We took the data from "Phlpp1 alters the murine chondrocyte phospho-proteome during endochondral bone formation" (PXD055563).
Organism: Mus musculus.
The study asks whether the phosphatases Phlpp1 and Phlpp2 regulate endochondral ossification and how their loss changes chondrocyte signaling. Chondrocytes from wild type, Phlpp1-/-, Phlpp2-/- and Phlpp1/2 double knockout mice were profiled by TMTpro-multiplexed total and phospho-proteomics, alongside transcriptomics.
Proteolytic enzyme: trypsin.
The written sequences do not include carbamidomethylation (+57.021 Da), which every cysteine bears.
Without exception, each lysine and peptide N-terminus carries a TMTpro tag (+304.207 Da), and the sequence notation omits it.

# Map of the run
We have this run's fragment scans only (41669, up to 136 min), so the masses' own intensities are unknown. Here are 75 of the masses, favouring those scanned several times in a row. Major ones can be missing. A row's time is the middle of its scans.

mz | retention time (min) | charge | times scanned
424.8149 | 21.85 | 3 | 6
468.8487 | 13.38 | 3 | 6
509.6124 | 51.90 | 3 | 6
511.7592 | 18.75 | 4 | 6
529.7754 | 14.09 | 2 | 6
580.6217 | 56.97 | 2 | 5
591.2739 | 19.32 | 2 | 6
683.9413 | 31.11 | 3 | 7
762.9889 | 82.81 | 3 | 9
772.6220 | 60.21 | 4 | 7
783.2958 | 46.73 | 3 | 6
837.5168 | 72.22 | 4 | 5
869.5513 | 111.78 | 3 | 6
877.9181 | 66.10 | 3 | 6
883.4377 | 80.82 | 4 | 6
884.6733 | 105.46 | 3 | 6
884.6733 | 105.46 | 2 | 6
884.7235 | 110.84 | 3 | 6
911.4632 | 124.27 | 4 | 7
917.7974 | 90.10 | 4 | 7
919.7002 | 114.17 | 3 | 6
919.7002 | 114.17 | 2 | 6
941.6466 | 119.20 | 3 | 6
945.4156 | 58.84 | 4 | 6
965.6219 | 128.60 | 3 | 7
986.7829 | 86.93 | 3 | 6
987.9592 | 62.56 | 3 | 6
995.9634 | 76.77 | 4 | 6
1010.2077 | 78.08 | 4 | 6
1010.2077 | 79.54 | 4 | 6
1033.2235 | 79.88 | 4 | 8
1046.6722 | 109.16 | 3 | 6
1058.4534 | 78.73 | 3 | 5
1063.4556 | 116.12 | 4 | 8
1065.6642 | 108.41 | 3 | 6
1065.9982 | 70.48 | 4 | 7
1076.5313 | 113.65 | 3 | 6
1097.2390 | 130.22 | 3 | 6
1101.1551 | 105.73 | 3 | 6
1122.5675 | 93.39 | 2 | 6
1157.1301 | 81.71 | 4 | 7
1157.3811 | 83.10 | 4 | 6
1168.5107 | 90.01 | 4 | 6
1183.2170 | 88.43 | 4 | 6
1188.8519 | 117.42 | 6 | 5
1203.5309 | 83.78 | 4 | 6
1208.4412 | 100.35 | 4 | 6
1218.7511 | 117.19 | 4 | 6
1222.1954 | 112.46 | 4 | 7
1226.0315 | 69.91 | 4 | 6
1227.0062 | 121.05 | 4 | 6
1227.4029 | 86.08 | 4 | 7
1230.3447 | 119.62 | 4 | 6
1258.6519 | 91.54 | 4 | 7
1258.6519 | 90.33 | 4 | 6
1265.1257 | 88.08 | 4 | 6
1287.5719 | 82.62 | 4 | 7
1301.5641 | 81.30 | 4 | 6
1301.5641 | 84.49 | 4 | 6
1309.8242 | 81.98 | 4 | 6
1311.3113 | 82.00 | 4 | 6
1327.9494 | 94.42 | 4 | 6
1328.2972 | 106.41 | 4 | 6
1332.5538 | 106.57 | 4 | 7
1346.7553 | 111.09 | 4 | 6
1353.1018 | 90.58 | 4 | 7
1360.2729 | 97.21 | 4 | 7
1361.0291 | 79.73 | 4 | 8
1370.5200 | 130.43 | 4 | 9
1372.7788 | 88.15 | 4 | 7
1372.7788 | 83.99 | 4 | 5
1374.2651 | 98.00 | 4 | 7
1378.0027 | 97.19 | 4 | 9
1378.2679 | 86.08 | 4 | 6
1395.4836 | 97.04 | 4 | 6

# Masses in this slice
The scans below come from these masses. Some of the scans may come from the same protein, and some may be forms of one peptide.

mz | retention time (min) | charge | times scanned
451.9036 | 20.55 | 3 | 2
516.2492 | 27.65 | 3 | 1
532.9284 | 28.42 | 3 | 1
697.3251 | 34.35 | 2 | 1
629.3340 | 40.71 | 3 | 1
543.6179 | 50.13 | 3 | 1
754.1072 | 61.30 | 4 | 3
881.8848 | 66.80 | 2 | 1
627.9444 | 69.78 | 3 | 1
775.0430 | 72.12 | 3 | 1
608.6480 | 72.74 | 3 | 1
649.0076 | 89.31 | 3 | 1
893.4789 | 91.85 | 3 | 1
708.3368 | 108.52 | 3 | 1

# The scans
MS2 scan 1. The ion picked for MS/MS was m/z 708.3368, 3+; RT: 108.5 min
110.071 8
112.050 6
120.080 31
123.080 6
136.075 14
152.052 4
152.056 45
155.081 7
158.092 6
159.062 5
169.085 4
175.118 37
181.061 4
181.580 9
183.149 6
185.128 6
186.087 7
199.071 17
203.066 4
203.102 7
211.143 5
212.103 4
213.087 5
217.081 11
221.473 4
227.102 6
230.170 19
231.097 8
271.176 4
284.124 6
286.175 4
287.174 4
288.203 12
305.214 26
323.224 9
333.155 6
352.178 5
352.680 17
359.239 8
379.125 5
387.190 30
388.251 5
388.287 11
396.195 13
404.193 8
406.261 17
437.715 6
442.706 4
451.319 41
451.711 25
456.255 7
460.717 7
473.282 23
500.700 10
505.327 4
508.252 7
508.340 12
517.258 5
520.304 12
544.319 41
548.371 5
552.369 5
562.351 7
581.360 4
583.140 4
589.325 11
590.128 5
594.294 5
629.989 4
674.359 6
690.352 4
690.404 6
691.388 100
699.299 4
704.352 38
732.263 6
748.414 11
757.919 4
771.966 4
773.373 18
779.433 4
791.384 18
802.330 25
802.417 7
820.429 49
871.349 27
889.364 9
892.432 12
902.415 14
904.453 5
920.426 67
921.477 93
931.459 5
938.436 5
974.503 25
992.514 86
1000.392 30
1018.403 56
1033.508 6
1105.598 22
Annotated peaks: 120.080 = imm F | 158.092 = y1-NH3 | 175.118 = y1 | 185.128 = int. LA | 186.087 = int. AN | 199.071 = int. SE-H2O | 203.066 = int. DS | 203.102 = int. TE-CO | 213.087 = int. TE-H2O | 217.081 = int. SE | 231.097 = int. TE | 271.176 = y2-NH3 | 286.175 = int. LAT | 288.203 = y2 | 305.214 = intact tag | 333.155 = int. FAN | 359.239 = y3 | 404.193 = int. FANA | 406.261 = b1 | 456.255 = y4-NH3 | 473.282 = y4 | 520.304 = b2 | 544.319 = y5 | 589.325 = b3-H3PO4 | 674.359 = y6-NH3 | 691.388 = y6 | 704.352 = b4-H3PO4 | 791.384 = b5-H3PO4 | 802.330 = b4 | 802.417 = y7-H2O | 820.429 = y7 | 871.349 = b5-H2O | 889.364 = b5 | 904.453 = y8-NH3 | 920.426 = b6-H3PO4 | 921.477 = y8 | 974.503 = y9-H2O | 992.514 = y9 | 1000.392 = b6-H2O | 1018.403 = b6 | 1033.508 = b7-H3PO4 | 1105.598 = y10
Best match: TNS(ph)DSELATEFANAIR (99%)
From: Mutated in colorectal cancers (Mcc, E9PWI3)

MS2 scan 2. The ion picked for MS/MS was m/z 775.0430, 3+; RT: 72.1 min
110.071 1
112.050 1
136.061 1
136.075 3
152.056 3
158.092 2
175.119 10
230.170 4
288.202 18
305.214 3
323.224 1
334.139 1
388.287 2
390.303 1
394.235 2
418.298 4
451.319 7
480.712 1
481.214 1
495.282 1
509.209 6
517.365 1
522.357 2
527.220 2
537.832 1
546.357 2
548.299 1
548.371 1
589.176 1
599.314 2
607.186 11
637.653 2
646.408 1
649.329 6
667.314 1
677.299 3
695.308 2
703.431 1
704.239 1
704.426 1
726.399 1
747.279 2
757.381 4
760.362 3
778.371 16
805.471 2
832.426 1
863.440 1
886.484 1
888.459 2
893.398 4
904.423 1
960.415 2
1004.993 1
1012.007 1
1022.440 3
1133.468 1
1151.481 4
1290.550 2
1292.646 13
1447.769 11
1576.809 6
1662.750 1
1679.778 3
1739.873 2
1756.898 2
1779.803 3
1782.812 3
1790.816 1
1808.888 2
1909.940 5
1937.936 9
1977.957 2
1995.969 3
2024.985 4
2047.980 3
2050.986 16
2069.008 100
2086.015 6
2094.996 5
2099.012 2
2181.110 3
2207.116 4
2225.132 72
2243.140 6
Annotated peaks: 136.075 = imm Y | 158.092 = y1-NH3 | 175.119 = y1 | 288.202 = y2 | 305.214 = intact tag | 390.303 = a1 | 418.298 = b1 | 537.832 = b7 2+ | 546.357 = b2 | 649.329 = y5-H3PO4 | 704.426 = b4 | 778.371 = y6-H3PO4 | 805.471 = b5 | 893.398 = y7-H3PO4 | 904.423 = y15-H3PO4 2+ | 1022.440 = y8-H3PO4 | 1151.481 = y9-H3PO4 | 1447.769 = b10 | 1576.809 = b11 | 1679.778 = y14-H3PO4 | 1739.873 = b12 | 1808.888 = b13-H3PO4 | 1937.936 = b14-H3PO4
Best match: LQGTTIREEDEYS(ph)ELR (99%)
From: Mutated in colorectal cancers (Mcc, E9PWI3)

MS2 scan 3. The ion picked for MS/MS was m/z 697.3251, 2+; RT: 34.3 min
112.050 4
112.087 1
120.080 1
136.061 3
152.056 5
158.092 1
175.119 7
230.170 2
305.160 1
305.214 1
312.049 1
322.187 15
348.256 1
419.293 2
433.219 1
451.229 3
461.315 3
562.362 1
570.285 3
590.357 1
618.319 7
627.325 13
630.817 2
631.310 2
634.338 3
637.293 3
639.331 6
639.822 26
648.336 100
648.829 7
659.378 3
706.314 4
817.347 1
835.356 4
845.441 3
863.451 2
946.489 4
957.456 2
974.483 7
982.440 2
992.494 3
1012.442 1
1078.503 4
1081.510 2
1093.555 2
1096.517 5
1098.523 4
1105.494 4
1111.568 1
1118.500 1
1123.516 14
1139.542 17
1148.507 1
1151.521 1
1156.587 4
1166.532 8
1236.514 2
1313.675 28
Annotated peaks: 112.087 = imm R-NH3 | 120.080 = imm F | 158.092 = y1-NH3 | 175.119 = y1 | 305.160 = y2-NH3 | 305.214 = intact tag | 322.187 = y2 | 433.219 = y3-H2O | 451.229 = y3 | 461.315 = b1 | 562.362 = a2 | 590.357 = b2 | 637.293 = y5 | 648.336 = precursor-H3PO4 2+ | 659.378 = b3-H3PO4 | 706.314 = y6-H3PO4 | 835.356 = y7-H3PO4 | 845.441 = b5-H3PO4 | 974.483 = b6-H3PO4
Best match: RES(ph)GEEFR (99%)
From: Alpha-2-macroglobulin receptor-associated protein (Lrpap1, P55302)

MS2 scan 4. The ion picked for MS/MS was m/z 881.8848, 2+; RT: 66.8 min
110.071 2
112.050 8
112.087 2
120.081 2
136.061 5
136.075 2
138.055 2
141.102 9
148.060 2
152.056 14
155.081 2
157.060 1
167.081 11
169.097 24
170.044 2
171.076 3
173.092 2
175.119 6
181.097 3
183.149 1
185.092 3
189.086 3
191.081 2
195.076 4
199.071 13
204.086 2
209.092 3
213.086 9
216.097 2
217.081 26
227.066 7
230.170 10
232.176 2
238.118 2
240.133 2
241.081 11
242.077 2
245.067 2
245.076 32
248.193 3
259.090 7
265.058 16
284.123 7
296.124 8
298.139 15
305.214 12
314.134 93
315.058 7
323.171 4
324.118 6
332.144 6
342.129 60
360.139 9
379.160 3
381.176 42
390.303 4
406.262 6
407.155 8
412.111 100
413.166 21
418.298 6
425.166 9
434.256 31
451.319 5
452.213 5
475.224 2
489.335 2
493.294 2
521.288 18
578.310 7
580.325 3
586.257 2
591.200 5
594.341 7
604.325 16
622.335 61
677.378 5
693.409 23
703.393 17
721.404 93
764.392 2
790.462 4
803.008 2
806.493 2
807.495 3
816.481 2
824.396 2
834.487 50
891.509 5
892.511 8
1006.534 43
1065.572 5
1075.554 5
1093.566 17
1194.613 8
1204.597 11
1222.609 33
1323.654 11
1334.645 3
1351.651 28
Annotated peaks: 148.060 = y1 | 171.076 = int. ST-H2O | 189.086 = int. ST | 217.081 = y2-H3PO4 | 241.081 = int. EE-H2O | 259.090 = int. EE | 265.058 = int. PS(ph) | 305.214 = intact tag | 314.134 = y3-H3PO4 | 315.058 = y2 | 406.262 = a1 | 412.111 = y3 | 434.256 = b1 | 493.294 = a2 | 521.288 = b2 | 594.341 = a3 | 604.325 = b3-H2O | 622.335 = b3 | 693.409 = a4 | 703.393 = b4-H2O | 721.404 = b4 | 806.493 = a5 | 816.481 = b5-H2O | 834.487 = b5 | 891.509 = b6 | 1006.534 = b7 | 1065.572 = a8 | 1075.554 = b8-H2O | 1093.566 = b8 | 1194.613 = a9 | 1204.597 = b9-H2O | 1222.609 = b9 | 1323.654 = a10 | 1351.651 = b10
Best match: ESTVLGDSEEPS(ph)E (99%)
From: Rab proteins geranylgeranyltransferase component A (Chm, A2AD03)

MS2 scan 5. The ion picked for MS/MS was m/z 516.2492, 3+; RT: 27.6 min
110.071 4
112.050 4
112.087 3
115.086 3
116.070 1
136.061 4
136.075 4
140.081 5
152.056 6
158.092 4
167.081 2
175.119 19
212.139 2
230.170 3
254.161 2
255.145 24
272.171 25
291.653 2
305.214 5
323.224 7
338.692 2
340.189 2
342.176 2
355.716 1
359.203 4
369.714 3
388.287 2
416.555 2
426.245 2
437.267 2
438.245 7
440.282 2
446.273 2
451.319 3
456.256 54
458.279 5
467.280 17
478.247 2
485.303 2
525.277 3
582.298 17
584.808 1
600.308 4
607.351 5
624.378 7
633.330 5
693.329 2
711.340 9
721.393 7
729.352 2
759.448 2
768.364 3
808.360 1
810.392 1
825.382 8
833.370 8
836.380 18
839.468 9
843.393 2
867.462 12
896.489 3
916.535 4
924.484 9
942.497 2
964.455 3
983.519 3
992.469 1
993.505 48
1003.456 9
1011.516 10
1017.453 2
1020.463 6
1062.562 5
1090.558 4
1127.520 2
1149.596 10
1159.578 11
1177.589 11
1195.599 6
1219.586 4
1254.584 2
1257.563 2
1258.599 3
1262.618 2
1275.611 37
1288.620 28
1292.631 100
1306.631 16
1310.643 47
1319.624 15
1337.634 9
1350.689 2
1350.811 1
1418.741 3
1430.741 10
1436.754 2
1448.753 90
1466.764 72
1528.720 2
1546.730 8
Annotated peaks: 112.087 = imm R-NH3 | 136.075 = imm Y | 158.092 = y1-NH3 | 175.119 = y1 | 254.161 = y2-H2O | 255.145 = y2-NH3 | 272.171 = y2 | 291.653 = y6-H3PO4 2+ | 305.214 = intact tag | 342.176 = y3-NH3 | 359.203 = y3 | 369.714 = b3 2+ | 438.245 = y4-H2O | 440.282 = a1 | 456.256 = y4 | 525.277 = y5-H3PO4 | 582.298 = y6-H3PO4 | 607.351 = b2-NH3 | 624.378 = b2 | 711.340 = y7-H3PO4 | 721.393 = b3-NH3 | 825.382 = y8-H3PO4 | 839.468 = a4 | 867.462 = b4 | 896.489 = a5 | 924.484 = b5 | 993.505 = b6-H3PO4 | 1090.558 = b7-H3PO4 | 1177.589 = b8-H3PO4 | 1257.563 = b8-H2O | 1546.730 = precursor
Best match: YRNEGS(ph)PSPR (99%)
From: Zinc finger CCCH domain-containing protein 13 (Zc3h13, E9Q784)

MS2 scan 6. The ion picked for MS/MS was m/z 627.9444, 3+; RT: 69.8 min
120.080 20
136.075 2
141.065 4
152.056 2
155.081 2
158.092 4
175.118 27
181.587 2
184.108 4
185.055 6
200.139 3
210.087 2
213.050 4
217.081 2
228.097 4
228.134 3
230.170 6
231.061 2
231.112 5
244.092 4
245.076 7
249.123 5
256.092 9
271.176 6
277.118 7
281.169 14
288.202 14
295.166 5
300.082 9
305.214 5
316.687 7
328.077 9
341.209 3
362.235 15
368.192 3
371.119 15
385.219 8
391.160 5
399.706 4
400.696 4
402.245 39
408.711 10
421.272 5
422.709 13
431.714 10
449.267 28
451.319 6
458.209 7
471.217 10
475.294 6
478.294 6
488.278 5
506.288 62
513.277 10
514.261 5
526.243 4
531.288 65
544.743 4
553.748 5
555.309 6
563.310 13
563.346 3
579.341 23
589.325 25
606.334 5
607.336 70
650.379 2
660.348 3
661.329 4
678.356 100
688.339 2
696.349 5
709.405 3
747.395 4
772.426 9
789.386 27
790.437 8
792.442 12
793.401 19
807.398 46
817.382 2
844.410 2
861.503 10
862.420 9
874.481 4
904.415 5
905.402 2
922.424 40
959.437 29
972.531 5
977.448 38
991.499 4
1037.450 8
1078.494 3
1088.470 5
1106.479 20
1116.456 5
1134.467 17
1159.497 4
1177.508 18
Annotated peaks: 120.080 = imm F | 158.092 = y1-NH3 | 175.118 = y1 | 200.139 = int. NL-CO | 217.081 = int. DE-CO | 228.134 = int. NL | 231.061 = int. DD | 244.092 = int. EN | 245.076 = int. DE | 249.123 = int. EF-CO | 271.176 = y2-NH3 | 277.118 = int. EF | 288.202 = y2 | 305.214 = intact tag | 362.235 = b1 | 385.219 = y3-NH3 | 391.160 = int. FEN | 402.245 = y3 | 421.272 = a2 | 449.267 = b2 | 478.294 = a3 | 488.278 = b3-H2O | 506.288 = b3 | 513.277 = y4-H2O | 514.261 = y4-NH3 | 531.288 = y4 | 579.341 = a4 | 589.325 = b4-H2O | 607.336 = b4 | 660.348 = y5-H2O | 661.329 = y5-NH3 | 678.356 = y5 | 747.395 = b6-H3PO4 | 789.386 = y6-H2O | 807.398 = y6 | 862.420 = b7-H3PO4 | 904.415 = y7-H2O | 905.402 = y7-NH3 | 922.424 = y7 | 977.448 = b8-H3PO4 | 1037.450 = y8 | 1177.508 = y10-H3PO4
Best match: GSGTAS(ph)DDEFENLR (95%)
From: E3 ubiquitin-protein ligase HUWE1 (Huwe1, Q7TMY8)

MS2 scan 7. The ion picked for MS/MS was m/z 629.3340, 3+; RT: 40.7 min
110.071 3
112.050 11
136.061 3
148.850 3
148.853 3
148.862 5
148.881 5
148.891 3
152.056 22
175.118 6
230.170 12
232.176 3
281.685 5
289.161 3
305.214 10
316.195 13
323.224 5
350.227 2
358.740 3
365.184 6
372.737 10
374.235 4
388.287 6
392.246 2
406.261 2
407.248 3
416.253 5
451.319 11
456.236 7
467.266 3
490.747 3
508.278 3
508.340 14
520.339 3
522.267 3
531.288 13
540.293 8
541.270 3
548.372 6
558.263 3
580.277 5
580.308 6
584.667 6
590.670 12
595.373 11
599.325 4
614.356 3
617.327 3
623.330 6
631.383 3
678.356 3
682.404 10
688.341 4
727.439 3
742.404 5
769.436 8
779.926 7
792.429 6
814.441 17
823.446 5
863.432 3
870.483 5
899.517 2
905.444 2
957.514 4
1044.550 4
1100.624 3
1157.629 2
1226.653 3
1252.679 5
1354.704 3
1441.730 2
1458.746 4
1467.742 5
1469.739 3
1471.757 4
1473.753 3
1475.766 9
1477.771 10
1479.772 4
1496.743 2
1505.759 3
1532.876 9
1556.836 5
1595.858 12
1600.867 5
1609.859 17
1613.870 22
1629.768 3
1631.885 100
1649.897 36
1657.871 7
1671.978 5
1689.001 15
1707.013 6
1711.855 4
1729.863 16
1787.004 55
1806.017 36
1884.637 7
Annotated peaks: 281.685 = b2 2+ | 305.214 = intact tag | 316.195 = b3-H3PO4 2+ | 365.184 = b3 2+ | 372.737 = b4-H3PO4 2+ | 406.261 = b1 | 416.253 = b5-H3PO4 2+ | 451.319 = y1 | 456.236 = b5-H2O 2+ | 508.340 = y2 | 595.373 = y3 | 623.330 = precursor-H2O 3+ | 631.383 = b3-H3PO4 | 682.404 = y4 | 769.436 = y5 | 870.483 = y6 | 957.514 = y7 | 1044.550 = y8 | 1157.629 = y9 | 1226.653 = y10-H3PO4
Best match: TRS(ph)LSSTSSSGK (99%)
From: Mutated in colorectal cancers (Mcc, E9PWI3)

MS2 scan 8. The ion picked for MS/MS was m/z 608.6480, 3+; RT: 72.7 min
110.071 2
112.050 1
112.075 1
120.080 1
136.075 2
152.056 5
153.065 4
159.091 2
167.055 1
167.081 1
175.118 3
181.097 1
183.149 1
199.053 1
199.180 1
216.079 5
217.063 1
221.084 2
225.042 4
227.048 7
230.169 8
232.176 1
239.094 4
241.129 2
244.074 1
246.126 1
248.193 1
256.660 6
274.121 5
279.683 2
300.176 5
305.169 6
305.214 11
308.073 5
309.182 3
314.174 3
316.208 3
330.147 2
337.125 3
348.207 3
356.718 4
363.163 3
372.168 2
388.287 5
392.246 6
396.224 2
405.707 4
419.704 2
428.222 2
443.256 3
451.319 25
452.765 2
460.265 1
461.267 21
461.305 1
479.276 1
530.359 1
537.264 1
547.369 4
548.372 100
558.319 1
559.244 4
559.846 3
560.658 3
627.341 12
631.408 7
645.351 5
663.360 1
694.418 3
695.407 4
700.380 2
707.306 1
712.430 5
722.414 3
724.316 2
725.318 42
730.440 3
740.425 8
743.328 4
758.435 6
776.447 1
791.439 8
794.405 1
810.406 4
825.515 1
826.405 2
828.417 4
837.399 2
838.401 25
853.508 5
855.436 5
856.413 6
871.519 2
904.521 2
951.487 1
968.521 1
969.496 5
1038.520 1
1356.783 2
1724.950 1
Annotated peaks: 246.126 = int. IC-CO | 274.121 = int. IC | 305.214 = intact tag | 308.073 = int. CM(ox) | 316.208 = y3-CH4SO 2+ | 348.207 = y3 2+ | 392.246 = b1 | 396.224 = y4-CH4SO 2+ | 419.704 = y4-NH3 2+ | 428.222 = y4 2+ | 451.319 = y1 | 461.267 = b2-H3PO4 | 530.359 = y2-H2O | 548.372 = y2 | 558.319 = b3-H3PO4 | 559.244 = b2 | 631.408 = y3-CH4SO | 645.351 = b4-H3PO4 | 695.407 = y3 | 725.318 = b4-H2O | 743.328 = b4 | 758.435 = b5-H3PO4 | 791.439 = y4-CH4SO | 828.417 = a5 | 838.401 = b5-H2O | 855.436 = y4 | 856.413 = b5 | 871.519 = b6-H3PO4 | 904.521 = y5-CH4SO | 951.487 = b6-H2O | 968.521 = y5 | 969.496 = b6
Best match: SS(ph)PSIICM(ox)PK (99%)
From: CCR4-NOT transcription complex subunit 2 (Cnot2, Q8C5L3)

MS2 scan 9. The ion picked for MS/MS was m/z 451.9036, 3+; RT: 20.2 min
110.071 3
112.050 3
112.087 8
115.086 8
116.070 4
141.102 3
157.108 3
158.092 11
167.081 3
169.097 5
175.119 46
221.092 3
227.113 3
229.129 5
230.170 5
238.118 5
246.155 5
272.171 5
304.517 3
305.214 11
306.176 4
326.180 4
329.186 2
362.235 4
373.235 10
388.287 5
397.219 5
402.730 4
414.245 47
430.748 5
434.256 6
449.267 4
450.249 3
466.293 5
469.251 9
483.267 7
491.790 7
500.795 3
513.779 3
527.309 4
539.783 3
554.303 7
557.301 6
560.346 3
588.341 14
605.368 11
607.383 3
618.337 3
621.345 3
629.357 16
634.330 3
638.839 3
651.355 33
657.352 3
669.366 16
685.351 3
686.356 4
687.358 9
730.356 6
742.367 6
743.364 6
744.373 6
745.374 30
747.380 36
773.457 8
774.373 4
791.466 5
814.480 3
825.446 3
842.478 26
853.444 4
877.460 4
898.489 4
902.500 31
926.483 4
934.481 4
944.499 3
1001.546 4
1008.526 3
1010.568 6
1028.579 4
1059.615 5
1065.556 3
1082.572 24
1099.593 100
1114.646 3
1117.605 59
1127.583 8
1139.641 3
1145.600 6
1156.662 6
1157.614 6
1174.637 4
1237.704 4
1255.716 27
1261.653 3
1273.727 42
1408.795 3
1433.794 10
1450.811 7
Annotated peaks: 112.087 = imm R-NH3 | 157.108 = y1-H2O | 158.092 = y1-NH3 | 175.119 = y1 | 229.129 = y2-NH3 | 246.155 = y2 | 305.214 = intact tag | 326.180 = y7-H3PO4 2+ | 362.235 = b1 | 397.219 = y4-NH3 | 414.245 = y4 | 449.267 = b2 | 483.267 = y5-H3PO4 | 554.303 = y6-H3PO4 | 588.341 = b3-NH3 | 605.368 = b3 | 651.355 = y7-H3PO4 | 773.457 = b5 | 842.478 = b6-H3PO4 | 1010.568 = b8-H3PO4
Best match: GSRPAS(ph)PAAR (99%)
From: KAT8 regulatory NSL complex subunit 3 (Kansl3, A2RSY1)

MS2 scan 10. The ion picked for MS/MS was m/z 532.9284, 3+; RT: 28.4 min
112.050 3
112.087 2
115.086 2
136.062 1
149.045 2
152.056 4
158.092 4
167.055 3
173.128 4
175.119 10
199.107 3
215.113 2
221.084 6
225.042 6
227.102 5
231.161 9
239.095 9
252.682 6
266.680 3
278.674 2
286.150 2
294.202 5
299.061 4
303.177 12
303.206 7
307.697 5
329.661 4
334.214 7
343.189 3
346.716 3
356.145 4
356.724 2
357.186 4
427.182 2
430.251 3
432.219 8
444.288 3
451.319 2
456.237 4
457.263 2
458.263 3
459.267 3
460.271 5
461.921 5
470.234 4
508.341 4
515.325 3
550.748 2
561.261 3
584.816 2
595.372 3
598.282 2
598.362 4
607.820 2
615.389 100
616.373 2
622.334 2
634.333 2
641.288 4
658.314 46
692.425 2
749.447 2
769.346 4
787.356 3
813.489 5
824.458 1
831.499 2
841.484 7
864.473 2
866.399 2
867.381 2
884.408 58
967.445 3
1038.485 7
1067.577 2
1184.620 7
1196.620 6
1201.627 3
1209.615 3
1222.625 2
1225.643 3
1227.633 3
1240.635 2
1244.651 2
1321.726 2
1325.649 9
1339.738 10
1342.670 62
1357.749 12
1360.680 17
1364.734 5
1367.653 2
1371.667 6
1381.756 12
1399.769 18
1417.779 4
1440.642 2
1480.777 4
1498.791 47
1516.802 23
Annotated peaks: 112.087 = imm R-NH3 | 158.092 = y1-NH3 | 175.119 = y1 | 199.107 = int. PE-CO | 215.113 = y2-NH3 | 227.102 = int. PE | 231.161 = b1 2+ | 266.680 = b2 2+ | 286.150 = y3-NH3 | 303.177 = y3 | 329.661 = y6 2+ | 356.145 = int. EPE | 356.724 = b4-H3PO4 2+ | 357.186 = b3 2+ | 427.182 = int. PEEA | 432.219 = y4 | 470.234 = b5 2+ | 515.325 = b2-NH3 | 561.261 = y5 | 615.389 = b3-H3PO4 | 634.333 = b9-H3PO4 2+ | 641.288 = y6-NH3 | 658.314 = y6 | 769.346 = y7-H2O | 787.356 = y7 | 841.484 = b5-H3PO4 | 866.399 = y8-H2O | 867.381 = y8-NH3 | 884.408 = y8 | 967.445 = y9-H3PO4 | 1038.485 = y10-H3PO4 | 1067.577 = b7-H3PO4 | 1196.620 = b8-H3PO4
Best match: RAT(ph)PEPEEAGR (99%)
From: Zinc finger and BTB domain containing 47 (Zbtb47, E9PZ11)

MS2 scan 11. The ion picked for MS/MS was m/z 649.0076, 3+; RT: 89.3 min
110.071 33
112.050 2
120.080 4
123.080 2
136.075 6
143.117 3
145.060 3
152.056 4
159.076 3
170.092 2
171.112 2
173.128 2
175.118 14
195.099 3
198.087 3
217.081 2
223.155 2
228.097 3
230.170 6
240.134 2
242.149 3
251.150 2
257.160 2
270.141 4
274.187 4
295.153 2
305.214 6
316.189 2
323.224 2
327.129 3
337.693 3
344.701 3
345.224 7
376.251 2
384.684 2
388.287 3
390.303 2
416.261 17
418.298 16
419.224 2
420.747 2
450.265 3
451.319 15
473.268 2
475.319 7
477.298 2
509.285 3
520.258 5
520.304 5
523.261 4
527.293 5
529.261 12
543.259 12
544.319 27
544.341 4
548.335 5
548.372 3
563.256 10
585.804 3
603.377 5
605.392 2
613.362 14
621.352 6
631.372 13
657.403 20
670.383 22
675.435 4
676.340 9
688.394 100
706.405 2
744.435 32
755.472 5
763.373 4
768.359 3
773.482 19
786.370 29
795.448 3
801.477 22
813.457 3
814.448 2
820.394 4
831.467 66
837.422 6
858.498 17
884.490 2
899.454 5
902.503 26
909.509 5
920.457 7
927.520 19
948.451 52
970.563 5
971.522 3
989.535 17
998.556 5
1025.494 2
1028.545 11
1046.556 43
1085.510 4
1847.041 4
Annotated peaks: 143.117 = int. GL-CO | 145.060 = int. SG | 159.076 = int. SA | 171.112 = int. GL | 175.118 = y1 | 242.149 = int. IQ | 257.160 = y2-NH3 | 274.187 = y2 | 305.214 = intact tag | 345.224 = y3 | 390.303 = a1 | 416.261 = y4 | 418.298 = b1 | 475.319 = b2 | 527.293 = y5-NH3 | 544.319 = y5 | 544.341 = b3-H3PO4 | 631.372 = b4-H3PO4 | 657.403 = y6 | 688.394 = b5-H3PO4 | 744.435 = y7 | 768.359 = b5-H2O | 786.370 = b5 | 801.477 = b6-H3PO4 | 813.457 = y8-H2O | 814.448 = y8-NH3 | 831.467 = y8 | 858.498 = b7-H3PO4 | 884.490 = y9-H2O | 899.454 = b6 | 902.503 = y9 | 971.522 = y10-H2O | 989.535 = y10 | 1025.494 = b8-H2O | 1028.545 = y11-H2O | 1046.556 = y11
Best match: LGS(ph)SGLGSASSIQAAVR (90%); LGSS(ph)GLGSASSIQAAVR (10%)
From: E3 ubiquitin-protein ligase HUWE1 (Huwe1, Q7TMY8)

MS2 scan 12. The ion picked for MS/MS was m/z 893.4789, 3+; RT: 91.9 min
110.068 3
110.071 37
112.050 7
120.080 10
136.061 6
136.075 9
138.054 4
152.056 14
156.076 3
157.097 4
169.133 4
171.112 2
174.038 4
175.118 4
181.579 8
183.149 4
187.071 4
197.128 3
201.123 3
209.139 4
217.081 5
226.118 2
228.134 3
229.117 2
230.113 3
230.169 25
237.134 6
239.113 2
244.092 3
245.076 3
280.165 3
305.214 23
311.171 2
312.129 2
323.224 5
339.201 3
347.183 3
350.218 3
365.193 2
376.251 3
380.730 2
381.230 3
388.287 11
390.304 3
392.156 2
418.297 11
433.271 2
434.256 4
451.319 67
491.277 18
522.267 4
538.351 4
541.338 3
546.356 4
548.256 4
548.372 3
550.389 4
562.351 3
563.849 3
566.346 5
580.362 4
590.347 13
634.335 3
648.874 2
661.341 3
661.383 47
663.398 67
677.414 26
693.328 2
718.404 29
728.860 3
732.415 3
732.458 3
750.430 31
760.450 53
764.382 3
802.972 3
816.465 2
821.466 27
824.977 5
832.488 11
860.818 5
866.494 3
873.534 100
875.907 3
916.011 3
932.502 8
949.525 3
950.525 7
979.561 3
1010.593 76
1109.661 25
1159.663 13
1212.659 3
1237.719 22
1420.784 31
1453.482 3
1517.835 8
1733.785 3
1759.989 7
Annotated peaks: 110.071 = imm H | 209.139 = int. HV-CO | 228.134 = int. VQ | 237.134 = int. HV | 244.092 = int. QD | 305.214 = intact tag | 339.201 = int. PLQ | 350.218 = int. VIH | 365.193 = int. HVQ | 390.304 = a1 | 418.297 = b1 | 451.319 = y1 | 546.356 = b2 | 566.346 = y2 | 661.383 = b3 | 663.398 = y3 | 732.415 = y4-H2O | 732.458 = a4 | 750.430 = y4 | 760.450 = b4 | 821.466 = y5 | 873.534 = b5 | 932.502 = y6-NH3 | 949.525 = y6 | 950.525 = y6 iso1 | 1010.593 = b6 | 1109.661 = b7 | 1159.663 = y8 | 1237.719 = b8 | 1420.784 = b11-H3PO4 | 1517.835 = b12-H3PO4
Best match: LQDVIHVQGGS(ph)PLQASPDK picked at isotope +1 (99%)
From: cGMP-dependent protein kinase 2 (Prkg2, Q61410)

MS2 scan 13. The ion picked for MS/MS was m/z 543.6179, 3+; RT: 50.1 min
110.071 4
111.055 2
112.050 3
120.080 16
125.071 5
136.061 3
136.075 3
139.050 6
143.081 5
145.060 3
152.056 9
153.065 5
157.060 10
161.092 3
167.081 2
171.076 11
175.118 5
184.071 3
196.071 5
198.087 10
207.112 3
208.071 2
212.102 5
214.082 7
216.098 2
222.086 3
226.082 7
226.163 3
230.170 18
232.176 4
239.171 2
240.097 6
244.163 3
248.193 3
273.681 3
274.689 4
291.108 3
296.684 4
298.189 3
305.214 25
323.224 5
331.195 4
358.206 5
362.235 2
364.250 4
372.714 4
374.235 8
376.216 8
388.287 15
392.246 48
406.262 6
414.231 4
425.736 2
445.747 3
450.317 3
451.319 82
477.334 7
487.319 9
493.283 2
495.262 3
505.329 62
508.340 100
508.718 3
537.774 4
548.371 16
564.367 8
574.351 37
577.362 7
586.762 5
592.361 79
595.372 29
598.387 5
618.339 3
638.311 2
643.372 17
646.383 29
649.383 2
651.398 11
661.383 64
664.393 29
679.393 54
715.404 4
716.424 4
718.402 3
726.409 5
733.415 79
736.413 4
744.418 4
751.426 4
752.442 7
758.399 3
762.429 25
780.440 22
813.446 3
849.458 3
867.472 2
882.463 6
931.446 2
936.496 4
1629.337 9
Compared with scan 7, the neutral mass is about 257.15 Da lighter. Recurring here: that scan's y1, y2 and y3.
Annotated peaks: 145.060 = int. SG | 226.163 = y1 2+ | 298.189 = y3 2+ | 305.214 = intact tag | 364.250 = a1 | 376.216 = y5-H3PO4 2+ | 392.246 = b1 | 451.319 = y1 | 477.334 = a2 | 487.319 = b2-H2O | 505.329 = b2 | 508.340 = y2 | 564.367 = a3 | 574.351 = b3-H2O | 577.362 = y3-H2O | 592.361 = b3 | 595.372 = y3 | 651.398 = a4 | 661.383 = b4-H2O | 664.393 = y4-H3PO4 | 679.393 = b4 | 751.426 = y5-H3PO4 | 752.442 = a5 | 762.429 = b5-H2O | 780.440 = b5 | 849.458 = b6-H2O | 867.472 = b6 | 936.496 = b7-H3PO4
Best match: SLSSTSS(ph)SGK (98%)
From: Mutated in colorectal cancers (Mcc, E9PWI3)

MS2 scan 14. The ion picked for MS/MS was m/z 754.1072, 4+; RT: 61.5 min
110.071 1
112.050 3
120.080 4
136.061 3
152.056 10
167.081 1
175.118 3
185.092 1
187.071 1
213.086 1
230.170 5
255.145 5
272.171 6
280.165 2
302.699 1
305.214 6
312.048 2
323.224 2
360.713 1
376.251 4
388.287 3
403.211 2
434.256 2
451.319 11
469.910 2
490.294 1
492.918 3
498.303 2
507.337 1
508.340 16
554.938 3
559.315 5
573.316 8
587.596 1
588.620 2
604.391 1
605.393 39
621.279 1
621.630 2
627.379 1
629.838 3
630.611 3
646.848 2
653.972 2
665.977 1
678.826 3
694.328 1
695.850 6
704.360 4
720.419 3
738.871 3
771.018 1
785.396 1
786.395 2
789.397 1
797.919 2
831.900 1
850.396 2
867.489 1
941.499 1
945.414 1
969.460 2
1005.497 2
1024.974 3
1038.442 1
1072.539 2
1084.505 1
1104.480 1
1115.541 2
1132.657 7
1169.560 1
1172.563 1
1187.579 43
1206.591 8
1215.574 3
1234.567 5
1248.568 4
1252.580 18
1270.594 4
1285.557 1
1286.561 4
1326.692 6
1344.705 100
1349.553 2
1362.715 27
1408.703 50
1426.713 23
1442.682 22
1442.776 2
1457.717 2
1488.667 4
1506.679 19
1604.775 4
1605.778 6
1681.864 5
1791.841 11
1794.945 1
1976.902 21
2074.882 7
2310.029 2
Annotated peaks: 110.071 = imm H | 120.080 = imm F | 305.214 = intact tag | 360.713 = y4 2+ | 434.256 = b1 | 451.319 = y1 | 469.910 = b6 3+ | 498.303 = b3 2+ | 508.340 = y2 | 587.596 = b9 3+ | 605.393 = y3 | 630.611 = b10 3+ | 646.848 = b5 2+ | 695.850 = b6-NH3 2+ | 704.360 = b6 2+ | 720.419 = y4 | 738.871 = b7-H3PO4 2+ | 831.900 = b9-H3PO4 2+ | 867.489 = y5 | 945.414 = b10 2+ | 1024.974 = b13-H3PO4 2+ | 1038.442 = b12 2+ | 1132.657 = b4 | 1605.778 = b8-H3PO4 | 1791.841 = b10-H3PO4
Best match: EKEHCDS(ph)EGEADAFDPGK (99%)
From: Bromodomain-containing protein 9 (Brd9, Q3UQU0)

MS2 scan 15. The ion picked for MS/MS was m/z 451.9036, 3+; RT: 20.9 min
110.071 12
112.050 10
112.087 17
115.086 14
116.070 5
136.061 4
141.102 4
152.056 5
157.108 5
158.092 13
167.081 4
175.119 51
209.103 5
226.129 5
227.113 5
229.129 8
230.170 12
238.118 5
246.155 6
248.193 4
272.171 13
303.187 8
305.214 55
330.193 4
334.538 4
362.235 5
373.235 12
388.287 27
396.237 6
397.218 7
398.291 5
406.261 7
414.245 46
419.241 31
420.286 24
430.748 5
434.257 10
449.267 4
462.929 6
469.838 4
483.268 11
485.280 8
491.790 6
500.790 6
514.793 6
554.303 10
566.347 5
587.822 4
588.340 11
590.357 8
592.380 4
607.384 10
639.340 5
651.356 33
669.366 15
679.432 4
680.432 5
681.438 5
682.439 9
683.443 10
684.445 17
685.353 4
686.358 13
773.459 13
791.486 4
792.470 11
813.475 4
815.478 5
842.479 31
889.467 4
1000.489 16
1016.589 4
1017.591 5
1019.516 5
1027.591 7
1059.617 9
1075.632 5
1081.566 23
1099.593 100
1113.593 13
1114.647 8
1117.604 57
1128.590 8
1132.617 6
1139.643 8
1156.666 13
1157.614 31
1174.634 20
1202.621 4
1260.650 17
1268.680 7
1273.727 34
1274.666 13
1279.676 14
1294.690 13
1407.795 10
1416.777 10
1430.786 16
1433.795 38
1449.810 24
Same precursor as scan 9. Shared peaks include scan 9's b1, b2, b5, y1, y2 and y4.
Annotated peaks: 112.087 = imm R-NH3 | 157.108 = y1-H2O | 158.092 = y1-NH3 | 175.119 = y1 | 229.129 = y2-NH3 | 246.155 = y2 | 303.187 = b3 2+ | 305.214 = intact tag | 362.235 = b1 | 396.237 = y4-H2O | 397.218 = y4-NH3 | 414.245 = y4 | 419.241 = precursor-H3PO4 3+ | 449.267 = b2 | 483.268 = y5-H3PO4 | 554.303 = y6-H3PO4 | 588.340 = b3-NH3 | 651.356 = y7-H3PO4 | 773.459 = b5 | 842.479 = b6-H3PO4
Best match: GSRPAS(ph)PAAR (99%)
From: KAT8 regulatory NSL complex subunit 3 (Kansl3, A2RSY1)

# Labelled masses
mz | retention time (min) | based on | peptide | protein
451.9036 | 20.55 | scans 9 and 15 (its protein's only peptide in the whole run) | GSRPAS(ph)PAAR | Kansl3 (rests on one peptide)
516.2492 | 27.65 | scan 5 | YRNEGS(ph)PSPR | Zc3h13
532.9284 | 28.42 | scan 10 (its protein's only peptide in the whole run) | RAT(ph)PEPEEAGR | Zbtb47 (rests on one peptide)
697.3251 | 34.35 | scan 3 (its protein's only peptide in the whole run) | RES(ph)GEEFR | Lrpap1 (rests on one peptide)
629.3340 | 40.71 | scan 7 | TRS(ph)LSSTSSSGK | Mcc
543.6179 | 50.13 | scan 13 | SLSSTSS(ph)SGK | Mcc
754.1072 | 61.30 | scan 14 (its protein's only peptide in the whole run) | EKEHCDS(ph)EGEADAFDPGK | Brd9 (rests on one peptide)
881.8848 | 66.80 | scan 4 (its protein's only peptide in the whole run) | ESTVLGDSEEPS(ph)E | Chm (rests on one peptide)
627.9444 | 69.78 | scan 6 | GSGTAS(ph)DDEFENLR | Huwe1
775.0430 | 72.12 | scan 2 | LQGTTIREEDEYS(ph)ELR | Mcc
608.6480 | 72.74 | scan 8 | SS(ph)PSIICM(ox)PK | Cnot2
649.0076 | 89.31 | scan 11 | LGS(ph)SGLGSASSIQAAVR (site uncertain) | Huwe1
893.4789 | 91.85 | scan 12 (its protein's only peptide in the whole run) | LQDVIHVQGGS(ph)PLQASPDK picked at isotope +1 | Prkg2 (rests on one peptide)
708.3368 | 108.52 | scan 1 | TNS(ph)DSELATEFANAIR | Mcc

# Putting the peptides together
- Scans 1, 2, 7 and 13: 4 peptides of Mutated in colorectal cancers (Mcc, E9PWI3). These scans cover residues 274-289, 854-865 and 887-902 of its 1003 residues.
- Scans 6 and 11: 2 peptides of E3 ubiquitin-protein ligase HUWE1 (Huwe1, Q7TMY8). These scans cover residues 1902-1915 and 3751-3767 of its 4377 residues.